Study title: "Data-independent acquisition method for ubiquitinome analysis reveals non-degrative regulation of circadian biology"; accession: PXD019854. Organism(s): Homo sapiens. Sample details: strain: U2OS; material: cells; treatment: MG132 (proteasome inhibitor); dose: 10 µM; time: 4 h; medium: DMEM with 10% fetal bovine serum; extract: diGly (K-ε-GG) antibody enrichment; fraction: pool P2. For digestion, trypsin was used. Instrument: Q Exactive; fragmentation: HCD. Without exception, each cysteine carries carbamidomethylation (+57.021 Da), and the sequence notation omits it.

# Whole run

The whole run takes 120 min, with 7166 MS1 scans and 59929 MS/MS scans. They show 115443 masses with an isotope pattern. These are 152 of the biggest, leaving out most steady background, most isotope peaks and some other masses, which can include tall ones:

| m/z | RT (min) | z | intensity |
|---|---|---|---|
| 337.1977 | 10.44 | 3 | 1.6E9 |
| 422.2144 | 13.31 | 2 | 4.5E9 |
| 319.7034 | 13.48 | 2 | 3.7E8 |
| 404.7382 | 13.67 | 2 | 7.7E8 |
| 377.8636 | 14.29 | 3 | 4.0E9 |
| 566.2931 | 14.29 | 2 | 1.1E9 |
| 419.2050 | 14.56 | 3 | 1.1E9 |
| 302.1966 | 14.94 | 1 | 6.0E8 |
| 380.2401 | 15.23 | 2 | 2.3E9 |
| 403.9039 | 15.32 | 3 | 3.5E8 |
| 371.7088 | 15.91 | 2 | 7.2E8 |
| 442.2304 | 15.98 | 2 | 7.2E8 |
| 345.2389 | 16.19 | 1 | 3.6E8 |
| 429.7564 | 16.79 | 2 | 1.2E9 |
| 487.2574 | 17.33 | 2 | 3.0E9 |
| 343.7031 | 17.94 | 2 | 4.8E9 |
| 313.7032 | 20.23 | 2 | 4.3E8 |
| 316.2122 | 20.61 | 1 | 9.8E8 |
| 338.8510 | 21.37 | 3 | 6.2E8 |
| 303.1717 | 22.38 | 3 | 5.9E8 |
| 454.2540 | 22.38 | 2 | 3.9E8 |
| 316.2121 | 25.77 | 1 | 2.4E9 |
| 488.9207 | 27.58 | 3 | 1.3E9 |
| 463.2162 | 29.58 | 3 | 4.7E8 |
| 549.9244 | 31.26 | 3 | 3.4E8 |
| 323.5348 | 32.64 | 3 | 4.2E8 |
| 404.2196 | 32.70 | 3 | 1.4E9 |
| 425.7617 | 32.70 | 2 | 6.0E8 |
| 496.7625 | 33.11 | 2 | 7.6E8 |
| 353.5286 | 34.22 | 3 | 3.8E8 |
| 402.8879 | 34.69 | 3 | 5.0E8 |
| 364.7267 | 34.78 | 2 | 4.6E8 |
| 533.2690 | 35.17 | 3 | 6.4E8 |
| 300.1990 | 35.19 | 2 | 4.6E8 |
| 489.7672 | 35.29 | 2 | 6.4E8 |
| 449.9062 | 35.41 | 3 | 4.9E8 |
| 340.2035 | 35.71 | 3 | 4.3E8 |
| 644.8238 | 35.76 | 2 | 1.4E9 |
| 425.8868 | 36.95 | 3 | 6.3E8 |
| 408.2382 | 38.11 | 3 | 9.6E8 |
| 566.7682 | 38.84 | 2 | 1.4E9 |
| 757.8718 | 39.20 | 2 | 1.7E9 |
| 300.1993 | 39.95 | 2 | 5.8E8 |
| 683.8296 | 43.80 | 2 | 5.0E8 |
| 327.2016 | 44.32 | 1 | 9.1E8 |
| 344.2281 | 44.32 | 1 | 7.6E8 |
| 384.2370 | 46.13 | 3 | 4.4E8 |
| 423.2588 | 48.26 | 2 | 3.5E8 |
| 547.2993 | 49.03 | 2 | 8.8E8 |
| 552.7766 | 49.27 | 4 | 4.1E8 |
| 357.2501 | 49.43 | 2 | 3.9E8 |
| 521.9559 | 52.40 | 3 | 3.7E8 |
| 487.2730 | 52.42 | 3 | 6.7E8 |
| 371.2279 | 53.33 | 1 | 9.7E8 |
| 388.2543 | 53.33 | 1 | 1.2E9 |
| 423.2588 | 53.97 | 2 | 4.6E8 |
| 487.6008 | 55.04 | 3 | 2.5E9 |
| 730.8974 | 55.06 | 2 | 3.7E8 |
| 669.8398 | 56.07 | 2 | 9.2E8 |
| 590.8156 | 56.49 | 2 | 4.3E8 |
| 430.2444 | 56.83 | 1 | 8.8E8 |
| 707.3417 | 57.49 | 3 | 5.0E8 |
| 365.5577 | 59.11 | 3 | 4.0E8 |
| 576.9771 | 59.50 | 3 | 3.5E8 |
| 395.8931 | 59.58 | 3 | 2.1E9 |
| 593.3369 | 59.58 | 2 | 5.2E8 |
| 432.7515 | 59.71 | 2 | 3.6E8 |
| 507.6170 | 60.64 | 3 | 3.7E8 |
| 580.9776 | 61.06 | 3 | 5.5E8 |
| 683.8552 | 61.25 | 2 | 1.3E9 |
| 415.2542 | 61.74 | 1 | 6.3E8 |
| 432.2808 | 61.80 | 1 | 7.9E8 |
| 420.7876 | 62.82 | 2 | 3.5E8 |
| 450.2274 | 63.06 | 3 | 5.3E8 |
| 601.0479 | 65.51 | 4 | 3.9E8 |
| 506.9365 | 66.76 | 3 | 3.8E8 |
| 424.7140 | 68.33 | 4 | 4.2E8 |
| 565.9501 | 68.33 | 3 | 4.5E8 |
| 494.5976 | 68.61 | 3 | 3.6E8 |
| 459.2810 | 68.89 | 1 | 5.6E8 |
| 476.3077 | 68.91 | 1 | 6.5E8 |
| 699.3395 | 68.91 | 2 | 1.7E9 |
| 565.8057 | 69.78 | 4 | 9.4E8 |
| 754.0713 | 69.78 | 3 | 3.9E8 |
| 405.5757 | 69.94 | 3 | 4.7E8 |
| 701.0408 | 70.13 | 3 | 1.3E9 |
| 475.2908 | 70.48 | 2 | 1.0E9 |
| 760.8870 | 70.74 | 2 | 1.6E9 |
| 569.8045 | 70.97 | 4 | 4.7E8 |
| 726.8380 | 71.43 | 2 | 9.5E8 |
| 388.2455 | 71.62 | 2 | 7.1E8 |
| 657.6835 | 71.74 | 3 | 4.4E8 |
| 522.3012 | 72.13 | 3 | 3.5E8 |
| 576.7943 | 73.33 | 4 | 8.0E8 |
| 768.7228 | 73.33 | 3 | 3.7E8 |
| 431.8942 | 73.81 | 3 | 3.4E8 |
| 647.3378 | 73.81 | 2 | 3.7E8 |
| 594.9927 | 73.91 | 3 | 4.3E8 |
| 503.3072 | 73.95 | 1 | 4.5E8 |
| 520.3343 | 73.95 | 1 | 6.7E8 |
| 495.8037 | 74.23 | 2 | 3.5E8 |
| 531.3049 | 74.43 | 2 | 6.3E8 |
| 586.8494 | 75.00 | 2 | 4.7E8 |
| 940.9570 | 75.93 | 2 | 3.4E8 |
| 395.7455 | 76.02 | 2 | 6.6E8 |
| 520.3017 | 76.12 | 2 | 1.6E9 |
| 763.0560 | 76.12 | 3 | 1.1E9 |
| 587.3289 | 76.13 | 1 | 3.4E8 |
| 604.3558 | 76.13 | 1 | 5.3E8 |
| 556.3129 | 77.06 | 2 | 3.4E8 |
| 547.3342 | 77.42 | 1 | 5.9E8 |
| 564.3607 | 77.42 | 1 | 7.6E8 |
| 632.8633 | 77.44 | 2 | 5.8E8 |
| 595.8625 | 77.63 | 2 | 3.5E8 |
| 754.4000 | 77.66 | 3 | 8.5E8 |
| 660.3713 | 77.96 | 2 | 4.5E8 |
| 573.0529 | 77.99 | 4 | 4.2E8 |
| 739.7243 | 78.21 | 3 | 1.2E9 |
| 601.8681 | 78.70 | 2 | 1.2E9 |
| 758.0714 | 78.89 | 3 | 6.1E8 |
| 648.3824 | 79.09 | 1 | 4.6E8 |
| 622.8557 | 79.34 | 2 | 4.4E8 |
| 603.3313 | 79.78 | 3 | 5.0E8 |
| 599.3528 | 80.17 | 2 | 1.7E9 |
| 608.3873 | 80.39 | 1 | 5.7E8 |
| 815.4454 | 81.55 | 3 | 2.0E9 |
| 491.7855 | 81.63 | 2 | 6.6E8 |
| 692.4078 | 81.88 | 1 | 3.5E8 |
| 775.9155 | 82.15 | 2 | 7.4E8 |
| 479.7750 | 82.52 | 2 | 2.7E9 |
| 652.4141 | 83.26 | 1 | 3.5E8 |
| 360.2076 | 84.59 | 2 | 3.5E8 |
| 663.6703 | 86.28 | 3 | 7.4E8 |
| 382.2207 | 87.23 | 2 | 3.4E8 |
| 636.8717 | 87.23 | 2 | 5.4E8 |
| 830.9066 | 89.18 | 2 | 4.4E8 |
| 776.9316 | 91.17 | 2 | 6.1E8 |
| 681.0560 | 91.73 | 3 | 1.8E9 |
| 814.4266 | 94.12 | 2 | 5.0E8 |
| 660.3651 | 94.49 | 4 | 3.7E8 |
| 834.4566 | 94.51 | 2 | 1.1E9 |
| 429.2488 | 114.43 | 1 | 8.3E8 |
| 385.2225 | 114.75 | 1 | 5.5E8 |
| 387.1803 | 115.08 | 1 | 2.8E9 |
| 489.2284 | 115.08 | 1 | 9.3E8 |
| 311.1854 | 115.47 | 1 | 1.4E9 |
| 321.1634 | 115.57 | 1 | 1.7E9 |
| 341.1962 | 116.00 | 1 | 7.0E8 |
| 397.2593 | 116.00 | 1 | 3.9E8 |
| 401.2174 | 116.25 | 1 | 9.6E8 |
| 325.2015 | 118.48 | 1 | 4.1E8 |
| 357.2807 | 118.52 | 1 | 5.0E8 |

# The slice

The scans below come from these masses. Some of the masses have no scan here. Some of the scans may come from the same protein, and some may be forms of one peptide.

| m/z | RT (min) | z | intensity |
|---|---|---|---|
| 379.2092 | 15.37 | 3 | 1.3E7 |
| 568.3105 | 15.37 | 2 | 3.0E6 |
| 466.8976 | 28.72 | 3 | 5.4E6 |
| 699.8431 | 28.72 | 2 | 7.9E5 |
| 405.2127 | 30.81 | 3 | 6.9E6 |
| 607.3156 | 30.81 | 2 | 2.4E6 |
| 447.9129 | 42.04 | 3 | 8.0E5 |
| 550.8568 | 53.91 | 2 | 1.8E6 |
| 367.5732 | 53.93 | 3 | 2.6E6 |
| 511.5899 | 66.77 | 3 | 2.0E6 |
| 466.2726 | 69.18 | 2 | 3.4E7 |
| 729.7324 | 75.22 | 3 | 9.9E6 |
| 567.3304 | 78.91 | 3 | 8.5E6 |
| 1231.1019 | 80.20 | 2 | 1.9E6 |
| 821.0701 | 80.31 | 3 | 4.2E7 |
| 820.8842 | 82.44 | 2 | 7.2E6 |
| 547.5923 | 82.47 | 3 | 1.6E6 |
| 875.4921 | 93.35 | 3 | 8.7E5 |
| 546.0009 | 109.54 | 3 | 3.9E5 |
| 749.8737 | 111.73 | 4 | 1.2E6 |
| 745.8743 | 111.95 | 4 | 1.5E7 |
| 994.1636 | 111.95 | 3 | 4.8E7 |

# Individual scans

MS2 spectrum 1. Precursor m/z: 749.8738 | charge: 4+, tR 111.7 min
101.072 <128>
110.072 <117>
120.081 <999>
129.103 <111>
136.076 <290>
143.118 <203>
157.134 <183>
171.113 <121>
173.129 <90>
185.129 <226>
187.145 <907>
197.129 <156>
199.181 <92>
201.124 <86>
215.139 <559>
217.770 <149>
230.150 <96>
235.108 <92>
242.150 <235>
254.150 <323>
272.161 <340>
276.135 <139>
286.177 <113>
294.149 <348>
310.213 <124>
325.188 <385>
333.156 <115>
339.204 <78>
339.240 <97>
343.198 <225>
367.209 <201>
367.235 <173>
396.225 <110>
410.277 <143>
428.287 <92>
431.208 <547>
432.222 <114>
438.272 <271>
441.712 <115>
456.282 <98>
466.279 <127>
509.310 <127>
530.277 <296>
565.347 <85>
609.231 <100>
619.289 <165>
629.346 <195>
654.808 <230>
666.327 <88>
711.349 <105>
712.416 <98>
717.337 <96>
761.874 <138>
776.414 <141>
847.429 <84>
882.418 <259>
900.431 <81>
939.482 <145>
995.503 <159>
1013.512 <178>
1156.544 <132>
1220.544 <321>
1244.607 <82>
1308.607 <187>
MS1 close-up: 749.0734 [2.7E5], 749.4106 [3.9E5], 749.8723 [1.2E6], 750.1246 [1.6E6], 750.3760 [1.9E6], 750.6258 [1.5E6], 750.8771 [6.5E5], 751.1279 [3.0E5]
Assigned peaks: no ion series assigned
Candidate: no confident match

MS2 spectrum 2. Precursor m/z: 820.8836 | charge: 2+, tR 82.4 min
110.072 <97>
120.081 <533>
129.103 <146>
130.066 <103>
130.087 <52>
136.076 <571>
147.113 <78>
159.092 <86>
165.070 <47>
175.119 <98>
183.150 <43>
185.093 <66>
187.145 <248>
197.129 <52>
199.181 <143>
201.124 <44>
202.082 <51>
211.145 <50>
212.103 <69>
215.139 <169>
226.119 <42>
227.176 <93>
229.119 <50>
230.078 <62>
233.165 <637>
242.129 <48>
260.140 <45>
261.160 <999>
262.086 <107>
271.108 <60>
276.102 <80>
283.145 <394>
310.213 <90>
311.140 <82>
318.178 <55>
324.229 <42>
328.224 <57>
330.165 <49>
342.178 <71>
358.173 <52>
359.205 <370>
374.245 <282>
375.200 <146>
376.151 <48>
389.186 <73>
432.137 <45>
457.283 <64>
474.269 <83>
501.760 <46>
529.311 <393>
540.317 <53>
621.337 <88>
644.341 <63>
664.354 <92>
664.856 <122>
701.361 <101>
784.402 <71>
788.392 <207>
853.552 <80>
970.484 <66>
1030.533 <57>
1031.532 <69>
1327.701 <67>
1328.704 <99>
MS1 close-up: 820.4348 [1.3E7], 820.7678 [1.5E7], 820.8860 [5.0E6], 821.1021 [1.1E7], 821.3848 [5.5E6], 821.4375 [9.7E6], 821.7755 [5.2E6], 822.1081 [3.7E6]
Assigned peaks: y1 = 147.113; y3 = 375.200; y4 = 474.269; y5 = 621.337; y6 = 784.402; y7 = 970.484; b2 = 311.140; y1-H2O = 129.103; y1-NH3 = 130.087; y3-NH3 = 358.173; a2 = 283.145; internal GGM[+15.9949] = 262.086; immonium F = 120.081; immonium Y = 136.076; immonium W = 159.092
Candidate: YFGGM[+15.9949]VWYFVNNK
P(correct): 99%

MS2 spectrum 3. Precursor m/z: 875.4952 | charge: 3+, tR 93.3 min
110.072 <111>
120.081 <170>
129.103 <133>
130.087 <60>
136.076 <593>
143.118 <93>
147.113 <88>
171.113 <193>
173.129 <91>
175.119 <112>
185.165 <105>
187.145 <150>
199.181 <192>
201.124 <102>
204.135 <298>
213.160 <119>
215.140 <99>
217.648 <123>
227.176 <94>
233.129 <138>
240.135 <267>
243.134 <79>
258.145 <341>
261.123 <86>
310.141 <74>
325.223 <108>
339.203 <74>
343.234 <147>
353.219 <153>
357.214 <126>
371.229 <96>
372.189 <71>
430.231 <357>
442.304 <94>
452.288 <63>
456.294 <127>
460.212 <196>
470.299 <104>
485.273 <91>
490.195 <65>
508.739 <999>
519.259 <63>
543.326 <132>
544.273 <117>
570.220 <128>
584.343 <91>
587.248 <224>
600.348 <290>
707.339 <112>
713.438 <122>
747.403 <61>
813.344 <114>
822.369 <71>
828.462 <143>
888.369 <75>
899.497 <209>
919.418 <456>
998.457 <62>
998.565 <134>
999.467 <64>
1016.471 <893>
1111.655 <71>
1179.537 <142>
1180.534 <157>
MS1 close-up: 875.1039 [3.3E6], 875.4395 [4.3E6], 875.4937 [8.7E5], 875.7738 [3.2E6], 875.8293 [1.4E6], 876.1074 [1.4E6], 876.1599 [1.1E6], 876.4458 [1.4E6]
Assigned peaks: y1 = 175.119; y4 = 456.294; y5 = 543.326; y6 = 600.348; y7 = 713.438; y8 = 828.462; y9 = 899.497; y10 = 998.565; y11 = 1111.655; b2 = 227.176; a2 = 199.181
Candidate: LIGGISK[+114.0429]GN[+0.9840]VSLSTAIVADLGSPLAR
P(correct): 75%
Close rivals: LIGGISK[+114.0429]GNVSLSTAIVADLGSPLAR selected as M+1 (15%)
Deamidation and a 13C precursor both add about 1 Da.

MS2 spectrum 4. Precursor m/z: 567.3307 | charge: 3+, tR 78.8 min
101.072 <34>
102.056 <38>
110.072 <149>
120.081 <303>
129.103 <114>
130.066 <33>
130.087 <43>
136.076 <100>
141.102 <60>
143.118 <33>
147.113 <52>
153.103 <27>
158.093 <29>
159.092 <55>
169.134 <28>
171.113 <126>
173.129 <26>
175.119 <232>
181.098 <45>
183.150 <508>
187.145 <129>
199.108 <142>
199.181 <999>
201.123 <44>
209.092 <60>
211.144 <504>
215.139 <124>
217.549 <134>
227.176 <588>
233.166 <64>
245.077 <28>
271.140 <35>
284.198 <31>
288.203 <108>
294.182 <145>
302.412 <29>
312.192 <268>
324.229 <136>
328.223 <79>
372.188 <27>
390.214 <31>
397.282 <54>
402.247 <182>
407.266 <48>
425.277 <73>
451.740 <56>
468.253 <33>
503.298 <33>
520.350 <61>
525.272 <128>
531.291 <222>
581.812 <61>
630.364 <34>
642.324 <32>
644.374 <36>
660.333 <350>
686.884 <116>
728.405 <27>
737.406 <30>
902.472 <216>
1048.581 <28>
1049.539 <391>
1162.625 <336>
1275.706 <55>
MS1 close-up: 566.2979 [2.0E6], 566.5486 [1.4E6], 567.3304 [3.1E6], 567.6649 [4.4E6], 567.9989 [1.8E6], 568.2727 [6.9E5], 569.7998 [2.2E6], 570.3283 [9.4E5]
Assigned peaks: y1 = 175.119; y2 = 288.203; y3 = 402.247; y4 = 531.291; y5 = 660.333; y6 = 902.472; y6++ = 451.740; y7 = 1049.539; y7++ = 525.272; y8 = 1162.625; y8++ = 581.812; y9 = 1275.706; y10++ = 686.884; y11++ = 737.406; b2 = 227.176; b3 = 328.223; b4 = 425.277; y1-NH3 = 158.093; y5-H2O = 642.324; y11-H2O++ = 728.405; b4-H2O = 407.266; b5-H2O = 520.350; a2 = 199.181; a4 = 397.282; internal TP-CO = 171.113; internal TP-H2O = 181.098; internal PI-CO = 183.150; internal LT-CO = 187.145; internal TP = 199.108; internal PI = 211.144; internal LT = 215.139; internal LTP-H2O = 294.182; internal LTP = 312.192; internal PII = 324.229; internal K[+114.0429]E = 372.188; internal FK[+114.0429] = 390.214; internal IFK[+114.0429] = 503.298; immonium E = 102.056; immonium F = 120.081
Candidate: ILTPIIFK[+114.0429]EENLR
P(correct): 99%

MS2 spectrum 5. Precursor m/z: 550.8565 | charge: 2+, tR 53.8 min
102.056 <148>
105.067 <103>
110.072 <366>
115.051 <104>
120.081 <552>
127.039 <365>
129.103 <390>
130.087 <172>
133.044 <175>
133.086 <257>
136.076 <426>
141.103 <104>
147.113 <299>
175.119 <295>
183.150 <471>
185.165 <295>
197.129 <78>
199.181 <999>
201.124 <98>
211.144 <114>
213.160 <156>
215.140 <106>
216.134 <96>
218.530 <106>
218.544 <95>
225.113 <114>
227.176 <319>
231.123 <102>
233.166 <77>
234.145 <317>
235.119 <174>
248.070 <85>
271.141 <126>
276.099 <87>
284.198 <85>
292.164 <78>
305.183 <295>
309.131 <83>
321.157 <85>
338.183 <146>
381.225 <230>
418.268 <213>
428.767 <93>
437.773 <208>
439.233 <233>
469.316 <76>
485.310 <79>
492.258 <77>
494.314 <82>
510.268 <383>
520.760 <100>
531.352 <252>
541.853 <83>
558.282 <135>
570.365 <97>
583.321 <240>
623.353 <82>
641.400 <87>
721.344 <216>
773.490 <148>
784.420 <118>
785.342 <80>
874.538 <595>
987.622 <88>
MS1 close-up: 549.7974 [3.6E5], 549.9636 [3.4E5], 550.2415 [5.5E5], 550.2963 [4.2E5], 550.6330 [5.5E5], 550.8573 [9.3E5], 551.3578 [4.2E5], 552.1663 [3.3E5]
Assigned peaks: y1 = 147.113; y2 = 234.145; y3 = 305.183; y4 = 418.268; y5 = 531.352; y6 = 773.490; y7 = 874.538; y7++ = 437.773; y8 = 987.622; y8++ = 494.314; b2 = 227.176; b4 = 570.365; y1-H2O = 129.103; y1-NH3 = 130.087; y2-H2O = 216.134; y4-NH3++ = 201.124; y7-H2O++ = 428.767; y8-H2O++ = 485.310; a2 = 199.181; parent-H2O++ = 541.853; internal K[+114.0429]LL = 469.316
Candidate: LLTK[+114.0429]LLASK
P(correct): 99%

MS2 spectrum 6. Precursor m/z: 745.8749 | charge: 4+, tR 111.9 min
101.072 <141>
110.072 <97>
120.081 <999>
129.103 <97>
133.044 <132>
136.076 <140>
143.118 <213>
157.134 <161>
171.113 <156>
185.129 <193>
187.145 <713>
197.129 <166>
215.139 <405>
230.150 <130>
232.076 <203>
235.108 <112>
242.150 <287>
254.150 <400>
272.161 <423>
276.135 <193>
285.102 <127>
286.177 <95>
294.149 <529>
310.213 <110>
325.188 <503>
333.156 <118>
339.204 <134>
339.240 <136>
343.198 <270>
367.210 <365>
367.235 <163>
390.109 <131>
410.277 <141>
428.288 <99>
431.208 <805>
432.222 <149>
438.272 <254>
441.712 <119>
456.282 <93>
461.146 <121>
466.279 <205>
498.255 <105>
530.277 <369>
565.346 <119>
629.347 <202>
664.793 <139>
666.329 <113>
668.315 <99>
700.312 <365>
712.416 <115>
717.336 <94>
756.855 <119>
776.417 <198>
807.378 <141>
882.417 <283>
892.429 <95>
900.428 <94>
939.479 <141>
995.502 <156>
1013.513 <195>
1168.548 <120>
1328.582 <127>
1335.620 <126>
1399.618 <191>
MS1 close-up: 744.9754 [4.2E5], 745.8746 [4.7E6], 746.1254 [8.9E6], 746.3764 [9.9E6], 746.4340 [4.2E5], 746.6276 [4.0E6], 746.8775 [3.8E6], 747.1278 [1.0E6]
Assigned peaks: y2 = 294.149; y3 = 431.208; y4 = 530.277; y5 = 629.347; y6 = 776.417; y7 = 939.479; y9 = 1168.548; y10 = 1328.582; y10++ = 664.793; y11 = 1399.618; y11++ = 700.312; y12++ = 756.855; y13++ = 807.378; y15++ = 892.429; b4 = 432.222; b6 = 666.329; b8 = 900.428; b9 = 1013.513; y2-CH4SO = 230.150; y3-CH4SO = 367.210; y4-CH4SO = 466.279; y5-CH4SO = 565.346; y6-CH4SO = 712.416; y11-CH4SO = 1335.620; y11-CH4SO++ = 668.315; b8-H2O = 882.417; b9-H2O = 995.502; a2 = 129.103; internal GL-CO = 143.118; internal IA-CO = 157.134; internal GL = 171.113; internal IA = 185.129; internal LT-CO = 187.145; internal LT-H2O = 197.129; internal LT = 215.139; internal AC = 232.076; internal SF = 235.108; internal IAG = 242.150; internal GLT-H2O = 254.150; internal GLT = 272.161; internal FQ = 276.135; internal HM[+15.9949] = 285.102; internal TIA = 286.177; internal GFQ = 333.156; internal AGLT = 343.198; internal CND = 390.109; internal ACND = 461.146; immonium Q = 101.072; immonium H = 110.072; immonium F = 120.081; immonium C(cam) = 133.044; immonium Y = 136.076
Candidate: VGFQSFFSLIAGLTIACNDYFVVHM[+15.9949]K
P(correct): 99%

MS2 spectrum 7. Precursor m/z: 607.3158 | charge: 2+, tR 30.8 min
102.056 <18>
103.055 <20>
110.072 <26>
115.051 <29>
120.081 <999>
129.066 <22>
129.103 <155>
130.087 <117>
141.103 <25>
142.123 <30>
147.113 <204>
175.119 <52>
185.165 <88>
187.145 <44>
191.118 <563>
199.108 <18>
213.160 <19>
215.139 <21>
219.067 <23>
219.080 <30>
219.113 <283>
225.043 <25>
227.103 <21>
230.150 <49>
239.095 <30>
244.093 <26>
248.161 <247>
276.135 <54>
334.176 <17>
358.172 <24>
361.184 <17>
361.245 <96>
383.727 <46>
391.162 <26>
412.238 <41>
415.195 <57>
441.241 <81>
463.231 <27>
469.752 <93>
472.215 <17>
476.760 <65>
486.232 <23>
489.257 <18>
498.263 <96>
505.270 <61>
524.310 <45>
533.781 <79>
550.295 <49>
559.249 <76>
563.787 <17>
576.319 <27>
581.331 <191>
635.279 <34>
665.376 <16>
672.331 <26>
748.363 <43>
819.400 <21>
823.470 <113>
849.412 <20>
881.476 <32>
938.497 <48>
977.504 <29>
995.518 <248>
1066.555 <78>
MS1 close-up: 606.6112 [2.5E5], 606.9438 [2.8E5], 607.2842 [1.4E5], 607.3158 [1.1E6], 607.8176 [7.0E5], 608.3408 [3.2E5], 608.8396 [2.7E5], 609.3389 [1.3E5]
Assigned peaks: y1 = 147.113; y2 = 248.161; y3 = 361.245; y4 = 524.310; y5 = 581.331; y6 = 823.470; y6++ = 412.238; y7 = 938.497; y7++ = 469.752; y8 = 995.518; y8++ = 498.263; y9 = 1066.555; y9++ = 533.781; b2 = 219.113; b3 = 276.135; b4 = 391.162; y1-H2O = 129.103; y1-NH3 = 130.087; y2-H2O = 230.150; y8-H2O = 977.504; y8-H2O++ = 489.257; a2 = 191.118; internal AG = 129.066; internal LT-CO = 187.145; internal LT = 215.139; internal AGD = 244.093; internal GYL = 334.176; internal DK[+114.0429] = 358.172; internal GDK[+114.0429] = 415.195; internal K[+114.0429]GY = 463.231; internal GDK[+114.0429]G = 472.215; internal AGDK[+114.0429] = 486.232; internal K[+114.0429]GYL = 576.319; immonium F = 120.081
Candidate: FAGDK[+114.0429]GYLTK
P(correct): 99%

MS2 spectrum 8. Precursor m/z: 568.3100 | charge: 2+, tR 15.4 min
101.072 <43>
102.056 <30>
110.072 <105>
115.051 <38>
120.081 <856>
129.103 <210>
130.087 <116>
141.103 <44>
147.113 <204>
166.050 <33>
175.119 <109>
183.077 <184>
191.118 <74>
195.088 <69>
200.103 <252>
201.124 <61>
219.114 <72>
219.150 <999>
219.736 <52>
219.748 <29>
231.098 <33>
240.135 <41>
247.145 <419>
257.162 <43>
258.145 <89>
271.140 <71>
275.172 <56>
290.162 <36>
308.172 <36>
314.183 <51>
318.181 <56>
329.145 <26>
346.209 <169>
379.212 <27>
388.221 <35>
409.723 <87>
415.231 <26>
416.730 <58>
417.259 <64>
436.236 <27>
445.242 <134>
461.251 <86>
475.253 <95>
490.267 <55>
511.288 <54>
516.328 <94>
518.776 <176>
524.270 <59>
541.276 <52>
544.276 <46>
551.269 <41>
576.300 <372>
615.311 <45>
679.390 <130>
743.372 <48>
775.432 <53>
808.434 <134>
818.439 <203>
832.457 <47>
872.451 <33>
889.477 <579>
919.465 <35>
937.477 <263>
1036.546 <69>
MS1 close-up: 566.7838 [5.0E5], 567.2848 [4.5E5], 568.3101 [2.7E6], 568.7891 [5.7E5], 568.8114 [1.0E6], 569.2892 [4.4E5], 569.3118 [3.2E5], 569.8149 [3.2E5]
Assigned peaks: y1 = 147.113; y2 = 275.172; y3 = 346.209; y4 = 475.253; y5 = 576.300; y6 = 818.439; y6++ = 409.723; y7 = 889.477; y7++ = 445.242; y8 = 1036.546; y8++ = 518.776; b2 = 247.145; b3 = 318.181; y1-H2O = 129.103; y1-NH3 = 130.087; y2-H2O = 257.162; y2-NH3 = 258.145; y7-NH3 = 872.451; y7-H2O++ = 436.236; a2 = 219.150; internal FA-CO = 191.118; internal AQ = 200.103; internal FA = 219.114; internal TE = 231.098; internal AK[+114.0429] = 314.183; internal EAQ = 329.145; internal AK[+114.0429]T = 415.231; internal FAK[+114.0429] = 461.251; internal AK[+114.0429]TE = 544.276; immonium Q = 101.072; immonium E = 102.056; immonium F = 120.081
Candidate: VFAK[+114.0429]TEAQK
P(correct): 99%

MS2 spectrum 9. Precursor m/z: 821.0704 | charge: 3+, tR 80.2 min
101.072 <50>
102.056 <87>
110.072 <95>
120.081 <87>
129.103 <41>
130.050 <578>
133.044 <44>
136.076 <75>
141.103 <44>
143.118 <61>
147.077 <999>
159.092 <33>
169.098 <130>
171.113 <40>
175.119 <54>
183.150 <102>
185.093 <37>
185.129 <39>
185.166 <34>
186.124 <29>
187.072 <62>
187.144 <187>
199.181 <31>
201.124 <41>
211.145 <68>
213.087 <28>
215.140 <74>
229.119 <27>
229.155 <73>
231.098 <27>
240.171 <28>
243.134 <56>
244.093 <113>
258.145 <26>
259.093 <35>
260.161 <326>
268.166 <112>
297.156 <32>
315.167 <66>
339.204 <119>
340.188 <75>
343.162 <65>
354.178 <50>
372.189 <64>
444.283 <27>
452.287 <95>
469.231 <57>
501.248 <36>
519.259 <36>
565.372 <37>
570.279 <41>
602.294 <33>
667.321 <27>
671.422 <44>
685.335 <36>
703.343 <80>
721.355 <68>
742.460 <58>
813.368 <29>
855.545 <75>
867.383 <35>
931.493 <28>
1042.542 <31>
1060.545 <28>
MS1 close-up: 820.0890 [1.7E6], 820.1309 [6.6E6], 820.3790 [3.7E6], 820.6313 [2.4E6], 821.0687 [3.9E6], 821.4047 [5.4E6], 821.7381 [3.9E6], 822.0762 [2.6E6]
Assigned peaks: y1 = 147.077; y2 = 260.161; y4 = 444.283; b2 = 372.189; b3 = 519.259; b5 = 721.355; b7 = 931.493; b8 = 1060.545; y1-NH3 = 130.050; y2-NH3 = 243.134; b2-H2O = 354.178; b3-H2O = 501.248; b4-H2O = 602.294; b5-H2O = 703.343; a1 = 102.056; internal PA-CO = 141.103; internal AV-CO = 143.118; internal PA = 169.098; internal AV = 171.113; internal PI-CO = 183.150; internal AL = 185.129; internal GE = 187.072; internal PI = 211.145; internal ET-H2O = 213.087; internal ET = 231.098; internal GGE = 244.093; internal EE = 259.093; internal PAV = 268.166; internal PAVA = 339.204; internal PIE = 340.188; internal PAVAL = 452.287; internal PIEE = 469.231; internal PAVALI = 565.372; internal PIEET = 570.279; immonium Q = 101.072; immonium F = 120.081; immonium C(cam) = 133.044
Candidate: EK[+114.0429]FTTPIEETGGEGCPAVALIQ
P(correct): 90%

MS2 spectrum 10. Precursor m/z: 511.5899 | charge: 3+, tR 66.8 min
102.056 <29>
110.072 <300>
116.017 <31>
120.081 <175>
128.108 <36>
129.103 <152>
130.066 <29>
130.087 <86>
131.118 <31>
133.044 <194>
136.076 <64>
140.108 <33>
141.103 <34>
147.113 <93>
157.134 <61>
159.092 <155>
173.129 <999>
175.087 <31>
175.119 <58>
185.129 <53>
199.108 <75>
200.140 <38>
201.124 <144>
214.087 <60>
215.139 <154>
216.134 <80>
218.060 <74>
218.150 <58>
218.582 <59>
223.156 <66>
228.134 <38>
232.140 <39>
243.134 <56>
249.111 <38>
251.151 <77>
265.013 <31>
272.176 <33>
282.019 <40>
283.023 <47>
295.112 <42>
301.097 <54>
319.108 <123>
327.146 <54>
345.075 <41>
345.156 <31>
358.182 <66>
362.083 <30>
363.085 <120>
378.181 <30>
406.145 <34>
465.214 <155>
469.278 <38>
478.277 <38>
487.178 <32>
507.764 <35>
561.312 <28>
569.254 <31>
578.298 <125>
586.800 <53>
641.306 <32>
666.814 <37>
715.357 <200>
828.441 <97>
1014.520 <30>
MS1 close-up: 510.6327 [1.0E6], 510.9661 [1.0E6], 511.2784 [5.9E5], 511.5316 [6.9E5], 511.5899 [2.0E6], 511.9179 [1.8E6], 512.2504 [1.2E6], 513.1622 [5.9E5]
Assigned peaks: no ion series assigned
Candidate: no peptide assigned

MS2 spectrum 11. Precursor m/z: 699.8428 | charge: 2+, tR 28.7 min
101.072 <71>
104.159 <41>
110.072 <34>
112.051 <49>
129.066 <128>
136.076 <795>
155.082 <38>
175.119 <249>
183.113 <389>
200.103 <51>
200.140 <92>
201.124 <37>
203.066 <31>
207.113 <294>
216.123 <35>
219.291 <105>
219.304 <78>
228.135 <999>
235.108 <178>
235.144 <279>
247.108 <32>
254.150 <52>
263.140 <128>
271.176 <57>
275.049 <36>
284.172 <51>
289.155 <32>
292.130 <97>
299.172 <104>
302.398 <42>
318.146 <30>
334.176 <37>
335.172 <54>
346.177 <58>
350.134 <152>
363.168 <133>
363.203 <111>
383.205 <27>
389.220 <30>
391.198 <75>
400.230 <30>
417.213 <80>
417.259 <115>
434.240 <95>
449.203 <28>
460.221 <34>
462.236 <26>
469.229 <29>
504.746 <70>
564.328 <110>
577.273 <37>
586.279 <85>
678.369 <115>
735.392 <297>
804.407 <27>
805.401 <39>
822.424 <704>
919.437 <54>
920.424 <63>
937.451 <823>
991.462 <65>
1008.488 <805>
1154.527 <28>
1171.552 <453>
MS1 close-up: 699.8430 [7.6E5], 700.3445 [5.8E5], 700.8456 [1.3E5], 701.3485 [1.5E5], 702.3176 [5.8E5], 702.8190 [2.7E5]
Assigned peaks: y1 = 175.119; y2 = 417.259; y3 = 564.328; y4 = 678.369; y5 = 735.392; y6 = 822.424; y7 = 937.451; y7++ = 469.229; y8 = 1008.488; y8++ = 504.746; y9 = 1171.552; y9++ = 586.279; b2 = 129.066; b3 = 228.135; b4 = 391.198; b5 = 462.236; y2-NH3 = 400.230; y6-H2O = 804.407; y6-NH3 = 805.401; y7-H2O = 919.437; y7-NH3 = 920.424; y7-H2O++ = 460.221; y8-NH3 = 991.462; y9-NH3 = 1154.527; a2 = 101.072; a3 = 200.140; a4 = 363.203; a5 = 434.240; internal DS = 203.066; internal YA-CO = 207.113; internal YA = 235.108; internal VY-CO = 235.144; internal VY = 263.140; internal AVY = 334.176; internal YAD = 350.134; internal VYAD = 449.203; immonium Y = 136.076
Candidate: GAVYADSGNFK[+114.0429]R
P(correct): 99%

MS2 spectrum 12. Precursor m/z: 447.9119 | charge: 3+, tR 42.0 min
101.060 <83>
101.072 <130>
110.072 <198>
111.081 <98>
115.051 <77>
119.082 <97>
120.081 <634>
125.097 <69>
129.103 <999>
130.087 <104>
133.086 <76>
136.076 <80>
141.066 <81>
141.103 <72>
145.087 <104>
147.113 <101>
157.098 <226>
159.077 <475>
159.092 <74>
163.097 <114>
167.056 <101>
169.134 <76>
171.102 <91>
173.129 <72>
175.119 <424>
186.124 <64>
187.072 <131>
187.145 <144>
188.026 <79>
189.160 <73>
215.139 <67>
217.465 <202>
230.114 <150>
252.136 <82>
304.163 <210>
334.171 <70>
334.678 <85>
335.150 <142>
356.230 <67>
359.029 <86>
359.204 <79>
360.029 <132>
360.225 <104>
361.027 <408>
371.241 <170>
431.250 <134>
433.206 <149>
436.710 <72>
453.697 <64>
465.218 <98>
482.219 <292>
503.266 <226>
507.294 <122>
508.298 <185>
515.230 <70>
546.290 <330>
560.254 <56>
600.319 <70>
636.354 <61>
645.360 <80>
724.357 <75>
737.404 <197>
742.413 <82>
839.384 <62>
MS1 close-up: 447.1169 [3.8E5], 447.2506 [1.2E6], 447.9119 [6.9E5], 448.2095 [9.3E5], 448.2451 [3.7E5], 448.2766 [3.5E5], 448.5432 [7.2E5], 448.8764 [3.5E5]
Assigned peaks: y1 = 175.119; y2 = 304.163; y3 = 433.206; y4 = 546.290; y5 = 645.360; y6 = 742.413; b2 = 356.230; b3 = 503.266; b3++ = 252.136; b4 = 600.319
Candidate: LK[+114.0429]M[+15.9949]PPVLEER
P(correct): 99%

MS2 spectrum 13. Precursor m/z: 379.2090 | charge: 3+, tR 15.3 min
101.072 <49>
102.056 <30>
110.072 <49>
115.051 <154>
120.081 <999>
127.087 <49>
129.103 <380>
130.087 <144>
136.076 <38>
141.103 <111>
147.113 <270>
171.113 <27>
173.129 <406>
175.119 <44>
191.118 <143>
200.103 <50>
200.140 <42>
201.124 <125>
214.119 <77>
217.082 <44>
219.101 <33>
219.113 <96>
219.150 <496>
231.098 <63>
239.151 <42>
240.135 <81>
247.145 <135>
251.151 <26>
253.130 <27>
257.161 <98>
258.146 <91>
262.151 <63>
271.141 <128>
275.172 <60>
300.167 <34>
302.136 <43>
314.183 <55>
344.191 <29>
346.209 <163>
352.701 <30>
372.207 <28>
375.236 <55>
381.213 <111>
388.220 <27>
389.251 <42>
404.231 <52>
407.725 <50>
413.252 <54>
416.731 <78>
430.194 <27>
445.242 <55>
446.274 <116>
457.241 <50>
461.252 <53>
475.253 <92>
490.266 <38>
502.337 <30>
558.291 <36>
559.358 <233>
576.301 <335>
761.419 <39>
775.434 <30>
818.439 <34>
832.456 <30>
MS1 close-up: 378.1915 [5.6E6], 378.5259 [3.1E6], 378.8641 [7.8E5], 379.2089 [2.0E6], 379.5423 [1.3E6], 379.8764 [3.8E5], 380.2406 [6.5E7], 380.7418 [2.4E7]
Same neutral mass as scan 8, in a different charge state and at about the same time. The peaks in common include that scan's b2, y1, y2, y3, y4, y5, y6 and y7++.
Assigned peaks: y1 = 147.113; y2 = 275.172; y3 = 346.209; y4 = 475.253; y5 = 576.301; y6 = 818.439; y7++ = 445.242; b2 = 247.145; y1-H2O = 129.103; y1-NH3 = 130.087; y2-H2O = 257.161; y2-NH3 = 258.146; y4-H2O = 457.241; y5-H2O = 558.291; a2 = 219.150; internal FA-CO = 191.118; internal AQ = 200.103; internal FA = 219.113; internal TE = 231.098; internal TEA = 302.136; internal AK[+114.0429] = 314.183; internal K[+114.0429]T = 344.191; internal TEAQ = 430.194; internal FAK[+114.0429] = 461.252; immonium Q = 101.072; immonium E = 102.056; immonium F = 120.081
Candidate: VFAK[+114.0429]TEAQK
P(correct): 99%

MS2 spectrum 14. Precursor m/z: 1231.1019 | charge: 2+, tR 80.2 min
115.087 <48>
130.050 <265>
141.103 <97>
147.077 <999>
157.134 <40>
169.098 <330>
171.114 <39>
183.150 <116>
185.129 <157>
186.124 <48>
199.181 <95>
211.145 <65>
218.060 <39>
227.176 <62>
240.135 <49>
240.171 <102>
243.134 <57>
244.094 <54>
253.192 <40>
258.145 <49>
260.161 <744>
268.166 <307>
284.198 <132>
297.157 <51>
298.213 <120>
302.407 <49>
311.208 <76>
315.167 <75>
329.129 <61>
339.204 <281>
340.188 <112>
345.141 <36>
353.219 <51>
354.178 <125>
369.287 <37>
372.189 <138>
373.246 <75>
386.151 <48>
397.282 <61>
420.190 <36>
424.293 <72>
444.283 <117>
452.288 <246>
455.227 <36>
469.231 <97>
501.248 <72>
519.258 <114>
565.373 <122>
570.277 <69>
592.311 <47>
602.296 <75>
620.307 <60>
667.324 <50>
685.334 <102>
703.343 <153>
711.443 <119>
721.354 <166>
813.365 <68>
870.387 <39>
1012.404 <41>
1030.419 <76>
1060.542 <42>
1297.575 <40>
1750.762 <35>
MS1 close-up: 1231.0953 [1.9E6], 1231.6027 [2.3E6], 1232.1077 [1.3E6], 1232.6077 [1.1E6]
Same neutral mass as scan 9, in a different charge state and at about the same time. Recurring here: scan 9's b2, b3, b5, b8, y1, y2 and y4.
Assigned peaks: y1 = 147.077; y2 = 260.161; y3 = 373.246; y4 = 444.283; y7 = 711.443; b2 = 372.189; b3 = 519.258; b4 = 620.307; b5 = 721.354; b8 = 1060.542; b15 = 1750.762; y1-NH3 = 130.050; y2-NH3 = 243.134; b2-H2O = 354.178; b3-H2O = 501.248; b4-H2O = 602.296; b5-H2O = 703.343; a4 = 592.311; internal PA-CO = 141.103; internal AL-CO = 157.134; internal PA = 169.098; internal AV = 171.114; internal PI-CO = 183.150; internal AL = 185.129; internal LI-CO = 199.181; internal PI = 211.145; internal GC = 218.060; internal LI = 227.176; internal GGE = 244.094; internal PAV = 268.166; internal VAL = 284.198; internal ALI = 298.213; internal CPA = 329.129; internal PAVA = 339.204; internal PIE = 340.188; internal ETGG = 345.141; internal GCPA = 386.151; internal VALI = 397.282; internal PAVAL = 452.288; internal PIEE = 469.231; internal PAVALI = 565.373; internal PIEET = 570.277
Candidate: EK[+114.0429]FTTPIEETGGEGCPAVALIQ
P(correct): 90%

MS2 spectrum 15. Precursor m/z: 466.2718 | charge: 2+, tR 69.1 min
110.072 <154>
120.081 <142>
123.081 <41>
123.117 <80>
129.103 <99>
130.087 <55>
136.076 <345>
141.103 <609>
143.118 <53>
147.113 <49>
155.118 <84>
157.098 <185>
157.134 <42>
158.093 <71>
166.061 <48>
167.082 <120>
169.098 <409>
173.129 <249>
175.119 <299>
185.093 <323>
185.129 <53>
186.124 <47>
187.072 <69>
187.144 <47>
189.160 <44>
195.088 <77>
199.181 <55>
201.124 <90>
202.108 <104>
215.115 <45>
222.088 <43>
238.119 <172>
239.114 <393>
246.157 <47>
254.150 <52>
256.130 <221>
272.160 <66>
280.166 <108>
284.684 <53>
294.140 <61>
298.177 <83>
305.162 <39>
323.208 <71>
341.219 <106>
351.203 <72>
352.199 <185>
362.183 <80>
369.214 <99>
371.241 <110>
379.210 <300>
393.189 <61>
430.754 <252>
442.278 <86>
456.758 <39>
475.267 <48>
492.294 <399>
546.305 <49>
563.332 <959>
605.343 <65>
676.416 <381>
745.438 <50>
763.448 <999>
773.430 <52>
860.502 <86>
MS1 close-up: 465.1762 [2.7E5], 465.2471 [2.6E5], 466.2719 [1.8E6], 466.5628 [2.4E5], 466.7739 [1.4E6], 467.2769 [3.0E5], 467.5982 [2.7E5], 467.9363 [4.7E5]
Assigned peaks: y1 = 175.119; y3 = 379.210; y4 = 492.294; y5 = 563.332; y6 = 676.416; y7 = 763.448; y8 = 860.502; y8++ = 430.754; b2 = 169.098; b3 = 256.130; b4 = 369.214; y1-NH3 = 158.093; y2-NH3 = 305.162; y3-NH3 = 362.183; y4-NH3 = 475.267; y5-NH3 = 546.305; y7-H2O = 745.438; b3-H2O = 238.119; b4-H2O = 351.203; a2 = 141.103; a4 = 341.219; internal PS-CO = 157.098; internal IA-CO = 157.134; internal PS-H2O = 167.082; internal SI-CO = 173.129; internal PS = 185.093; internal IA = 185.129; internal SI = 201.124; internal SIA-H2O = 254.150; internal SIA = 272.160; internal PSI-H2O = 280.166; internal PSI = 298.177; immonium F = 120.081
Candidate: APSIALGFR
P(correct): 99%

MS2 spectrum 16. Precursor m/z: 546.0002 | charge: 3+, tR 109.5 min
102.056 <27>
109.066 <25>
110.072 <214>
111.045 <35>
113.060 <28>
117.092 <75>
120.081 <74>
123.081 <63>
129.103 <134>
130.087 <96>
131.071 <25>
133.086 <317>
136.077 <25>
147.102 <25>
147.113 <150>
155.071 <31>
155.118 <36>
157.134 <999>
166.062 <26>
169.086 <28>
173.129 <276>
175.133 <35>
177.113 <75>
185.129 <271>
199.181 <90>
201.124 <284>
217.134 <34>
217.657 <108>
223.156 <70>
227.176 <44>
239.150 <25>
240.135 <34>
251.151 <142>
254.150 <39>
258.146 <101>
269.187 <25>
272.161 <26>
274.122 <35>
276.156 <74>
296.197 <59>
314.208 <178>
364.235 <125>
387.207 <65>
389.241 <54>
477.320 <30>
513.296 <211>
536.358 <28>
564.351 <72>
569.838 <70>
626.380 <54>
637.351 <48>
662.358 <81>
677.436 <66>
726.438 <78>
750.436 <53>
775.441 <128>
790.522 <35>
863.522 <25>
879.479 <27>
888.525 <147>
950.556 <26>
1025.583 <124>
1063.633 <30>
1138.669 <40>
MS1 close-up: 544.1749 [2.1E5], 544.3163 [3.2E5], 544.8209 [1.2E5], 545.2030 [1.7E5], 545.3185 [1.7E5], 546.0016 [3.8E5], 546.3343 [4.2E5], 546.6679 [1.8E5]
Assigned peaks: y1 = 147.113; y2 = 276.156; y3 = 389.241; y5 = 662.358; y6 = 775.441; y7 = 888.525; y8 = 1025.583; y8++ = 513.296; y9 = 1138.669; y9++ = 569.838; y10++ = 626.380; y12++ = 726.438; b2 = 185.129; b3 = 272.161; y1-H2O = 129.103; y1-NH3 = 130.087; y2-H2O = 258.146; b3-H2O = 254.150; a2 = 157.134; internal LS-CO = 173.129; internal II-CO = 199.181; internal LS = 201.124; internal LH-CO = 223.156; internal II = 227.176; internal LH = 251.151; internal IC = 274.122; internal LSI-H2O = 296.197; internal LSI = 314.208; internal ILH = 364.235; internal LIC = 387.207; internal IILH = 477.320; immonium E = 102.056; immonium H = 110.072
Candidate: ALSIILHLICLLEK
P(correct): 99%

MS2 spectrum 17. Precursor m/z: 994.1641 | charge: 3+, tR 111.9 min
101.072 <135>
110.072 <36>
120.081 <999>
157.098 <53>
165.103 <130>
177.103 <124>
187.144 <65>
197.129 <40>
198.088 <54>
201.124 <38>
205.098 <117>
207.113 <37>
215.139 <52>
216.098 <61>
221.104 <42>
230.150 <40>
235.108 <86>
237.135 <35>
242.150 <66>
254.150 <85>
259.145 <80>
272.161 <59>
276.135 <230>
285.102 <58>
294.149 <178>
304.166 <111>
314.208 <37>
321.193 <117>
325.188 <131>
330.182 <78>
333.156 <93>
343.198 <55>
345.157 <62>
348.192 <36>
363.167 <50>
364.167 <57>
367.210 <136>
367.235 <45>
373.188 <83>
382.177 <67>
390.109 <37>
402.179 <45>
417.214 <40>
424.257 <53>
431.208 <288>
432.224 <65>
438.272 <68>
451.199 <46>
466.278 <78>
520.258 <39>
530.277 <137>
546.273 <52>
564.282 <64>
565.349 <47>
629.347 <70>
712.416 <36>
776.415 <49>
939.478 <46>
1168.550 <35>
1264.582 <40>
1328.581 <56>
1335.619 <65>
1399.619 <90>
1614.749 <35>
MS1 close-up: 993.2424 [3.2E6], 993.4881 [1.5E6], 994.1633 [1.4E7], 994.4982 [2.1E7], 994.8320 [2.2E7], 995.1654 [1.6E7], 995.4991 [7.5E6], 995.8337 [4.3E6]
Same neutral mass as scan 6, at another charge and at about the same time. Recurring here: scan 6's y3, y4, y5, y6, y7, y9, y10 and y11.
Assigned peaks: y2 = 294.149; y3 = 431.208; y4 = 530.277; y5 = 629.347; y6 = 776.415; y7 = 939.478; y9 = 1168.550; y10 = 1328.581; y11 = 1399.619; b2 = 157.098; b3 = 304.166; b4 = 432.224; y2-CH4SO = 230.150; y3-CH4SO = 367.210; y4-CH4SO = 466.278; y5-CH4SO = 565.349; y6-CH4SO = 712.416; y10-CH4SO = 1264.582; y11-CH4SO = 1335.619; internal IAG = 242.150; internal GLT-H2O = 254.150; internal GLT = 272.161; internal SLI = 314.208; internal FSL-H2O = 330.182; internal GFQ = 333.156; internal AGLT = 343.198; internal FQS-H2O = 345.157; internal FSL = 348.192; internal FQS = 363.167; internal SFF-H2O = 364.167; internal SFF = 382.177; internal CND = 390.109; immonium Q = 101.072; immonium H = 110.072; immonium F = 120.081
Candidate: VGFQSFFSLIAGLTIACNDYFVVHM[+15.9949]K
P(correct): 90%

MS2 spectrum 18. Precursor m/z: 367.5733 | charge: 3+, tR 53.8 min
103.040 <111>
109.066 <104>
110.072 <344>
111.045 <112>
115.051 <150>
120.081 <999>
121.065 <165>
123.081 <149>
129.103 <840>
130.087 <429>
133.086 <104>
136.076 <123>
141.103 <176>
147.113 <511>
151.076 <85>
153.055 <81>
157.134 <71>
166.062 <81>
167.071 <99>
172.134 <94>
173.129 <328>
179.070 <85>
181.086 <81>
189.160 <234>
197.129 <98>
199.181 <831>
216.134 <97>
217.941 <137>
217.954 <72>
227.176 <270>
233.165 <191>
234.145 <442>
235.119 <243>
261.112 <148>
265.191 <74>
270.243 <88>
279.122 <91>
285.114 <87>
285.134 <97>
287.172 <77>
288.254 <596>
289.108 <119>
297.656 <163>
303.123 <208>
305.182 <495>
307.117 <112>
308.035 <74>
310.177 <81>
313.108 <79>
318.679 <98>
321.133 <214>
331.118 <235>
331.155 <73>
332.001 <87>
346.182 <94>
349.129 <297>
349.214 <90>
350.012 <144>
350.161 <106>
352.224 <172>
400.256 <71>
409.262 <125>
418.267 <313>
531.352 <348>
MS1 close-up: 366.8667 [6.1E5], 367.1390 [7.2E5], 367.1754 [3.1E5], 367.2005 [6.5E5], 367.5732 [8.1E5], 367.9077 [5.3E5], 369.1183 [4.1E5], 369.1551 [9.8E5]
The same neutral mass as scan 5, at another charge and at about the same time. Shared peaks include scan 5's b2, y1, y2, y3, y4 and y5.
Assigned peaks: y1 = 147.113; y2 = 234.145; y3 = 305.182; y4 = 418.267; y5 = 531.352; b2 = 227.176; y1-H2O = 129.103; y1-NH3 = 130.087; y2-H2O = 216.134; y3-H2O = 287.172; y4-H2O = 400.256; a2 = 199.181
Candidate: LLTK[+114.0429]LLASK
P(correct): 99%

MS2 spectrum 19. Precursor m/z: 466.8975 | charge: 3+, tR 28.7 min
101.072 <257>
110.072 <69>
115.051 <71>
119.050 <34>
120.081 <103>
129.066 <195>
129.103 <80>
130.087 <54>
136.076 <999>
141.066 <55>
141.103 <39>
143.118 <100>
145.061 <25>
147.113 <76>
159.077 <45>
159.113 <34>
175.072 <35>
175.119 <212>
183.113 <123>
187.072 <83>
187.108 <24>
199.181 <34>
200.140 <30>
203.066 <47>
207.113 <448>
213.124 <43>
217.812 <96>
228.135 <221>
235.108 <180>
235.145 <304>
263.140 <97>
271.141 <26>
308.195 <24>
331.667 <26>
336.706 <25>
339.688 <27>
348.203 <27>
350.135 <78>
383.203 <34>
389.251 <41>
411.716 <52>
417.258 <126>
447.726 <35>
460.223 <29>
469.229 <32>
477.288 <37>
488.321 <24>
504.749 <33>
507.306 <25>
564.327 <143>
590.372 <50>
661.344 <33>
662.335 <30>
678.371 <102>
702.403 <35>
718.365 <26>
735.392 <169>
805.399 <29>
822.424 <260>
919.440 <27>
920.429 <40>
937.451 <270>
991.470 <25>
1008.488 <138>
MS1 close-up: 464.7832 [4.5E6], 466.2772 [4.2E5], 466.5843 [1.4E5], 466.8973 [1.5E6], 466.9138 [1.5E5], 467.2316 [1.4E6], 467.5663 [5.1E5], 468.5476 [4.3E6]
Same neutral mass as scan 11, in a different charge state and at about the same time. Recurring here: that scan's y3, y4, y5, y6, y7, y7++, y8 and y8++.
Assigned peaks: y1 = 175.119; y2 = 417.258; y3 = 564.327; y4 = 678.371; y4++ = 339.688; y5 = 735.392; y6 = 822.424; y6++ = 411.716; y7 = 937.451; y7++ = 469.229; y8 = 1008.488; y8++ = 504.749; b2 = 129.066; b3 = 228.135; y4-NH3 = 661.344; y5-NH3 = 718.365; y6-NH3 = 805.399; y7-H2O = 919.440; y7-NH3 = 920.429; y7-H2O++ = 460.223; y8-NH3 = 991.470; a2 = 101.072; a3 = 200.140; internal SG = 145.061; internal AD-CO = 159.077; internal DS-CO = 175.072; internal AD = 187.072; internal DS = 203.066; internal YA-CO = 207.113; internal YA = 235.108; internal VY-CO = 235.145; internal VY = 263.140; internal YAD = 350.135; immonium F = 120.081; immonium Y = 136.076
Candidate: GAVYADSGNFK[+114.0429]R
P(correct): 99%

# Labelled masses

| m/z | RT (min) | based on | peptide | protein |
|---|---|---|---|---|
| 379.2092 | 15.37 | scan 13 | VFAK[+114.0429]TEAQK | MRPS22 |
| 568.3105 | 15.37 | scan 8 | VFAK[+114.0429]TEAQK | MRPS22 |
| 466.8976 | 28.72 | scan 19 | GAVYADSGNFK[+114.0429]R | FEM1C |
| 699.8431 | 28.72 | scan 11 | GAVYADSGNFK[+114.0429]R | FEM1C |
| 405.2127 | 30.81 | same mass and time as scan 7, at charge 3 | FAGDK[+114.0429]GYLTK | S100A10 |
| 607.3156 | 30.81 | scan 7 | FAGDK[+114.0429]GYLTK | S100A10 |
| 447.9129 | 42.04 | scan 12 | LK[+114.0429]M[+15.9949]PPVLEER | MRPS22 |
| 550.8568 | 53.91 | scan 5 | LLTK[+114.0429]LLASK | FEM1C |
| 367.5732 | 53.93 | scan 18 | LLTK[+114.0429]LLASK | FEM1C |
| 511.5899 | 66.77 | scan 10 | unlabelled | - |
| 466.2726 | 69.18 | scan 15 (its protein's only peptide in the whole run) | APSIALGFR | MFSD10 (rests on one peptide) |
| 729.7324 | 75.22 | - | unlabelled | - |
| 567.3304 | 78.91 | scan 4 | ILTPIIFK[+114.0429]EENLR | MRPS22 |
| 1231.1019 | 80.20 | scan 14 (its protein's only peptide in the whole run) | EK[+114.0429]FTTPIEETGGEGCPAVALIQ | TNFRSF12A (rests on one peptide) |
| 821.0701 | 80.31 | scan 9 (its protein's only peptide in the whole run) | EK[+114.0429]FTTPIEETGGEGCPAVALIQ | TNFRSF12A (rests on one peptide) |
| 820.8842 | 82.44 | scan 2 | YFGGM[+15.9949]VWYFVNNK | MRPS22 |
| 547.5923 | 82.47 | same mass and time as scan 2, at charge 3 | YFGGM[+15.9949]VWYFVNNK | MRPS22 |
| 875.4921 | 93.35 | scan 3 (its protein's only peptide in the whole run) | LIGGISK[+114.0429]GN[+0.9840]VSLSTAIVADLGSPLAR (uncertain) | MFSD10 (rests on one peptide) |
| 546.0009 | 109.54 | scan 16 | ALSIILHLICLLEK | FEM1C |
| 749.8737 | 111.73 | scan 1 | unlabelled | - |
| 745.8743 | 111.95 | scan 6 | VGFQSFFSLIAGLTIACNDYFVVHM[+15.9949]K | S100A10 |
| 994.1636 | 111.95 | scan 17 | VGFQSFFSLIAGLTIACNDYFVVHM[+15.9949]K | S100A10 |

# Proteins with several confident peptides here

- Scans 2, 4, 8, 12 and 13: 4 peptides of Small ribosomal subunit protein mS22 (MRPS22, P82650). These scans cover residues 126-135, 204-216, 267-279 and 330-338 of its 360 residues.
- Scans 3 and 15: 2 peptides of Major facilitator superfamily domain-containing protein 10 (MFSD10, Q14728). These scans cover residues 148-173 and 232-240 of its 455 residues.
- Scans 5, 11, 16, 18 and 19: 3 peptides of Protein fem-1 homolog C (FEM1C, Q96JP0). These scans cover residues 18-26, 345-356 and 441-454 of its 617 residues.
- Scans 6, 7 and 17: 2 peptides of Protein S100-A10 (S100A10, P60903). These scans cover residues 19-28 and 67-92 of its 97 residues.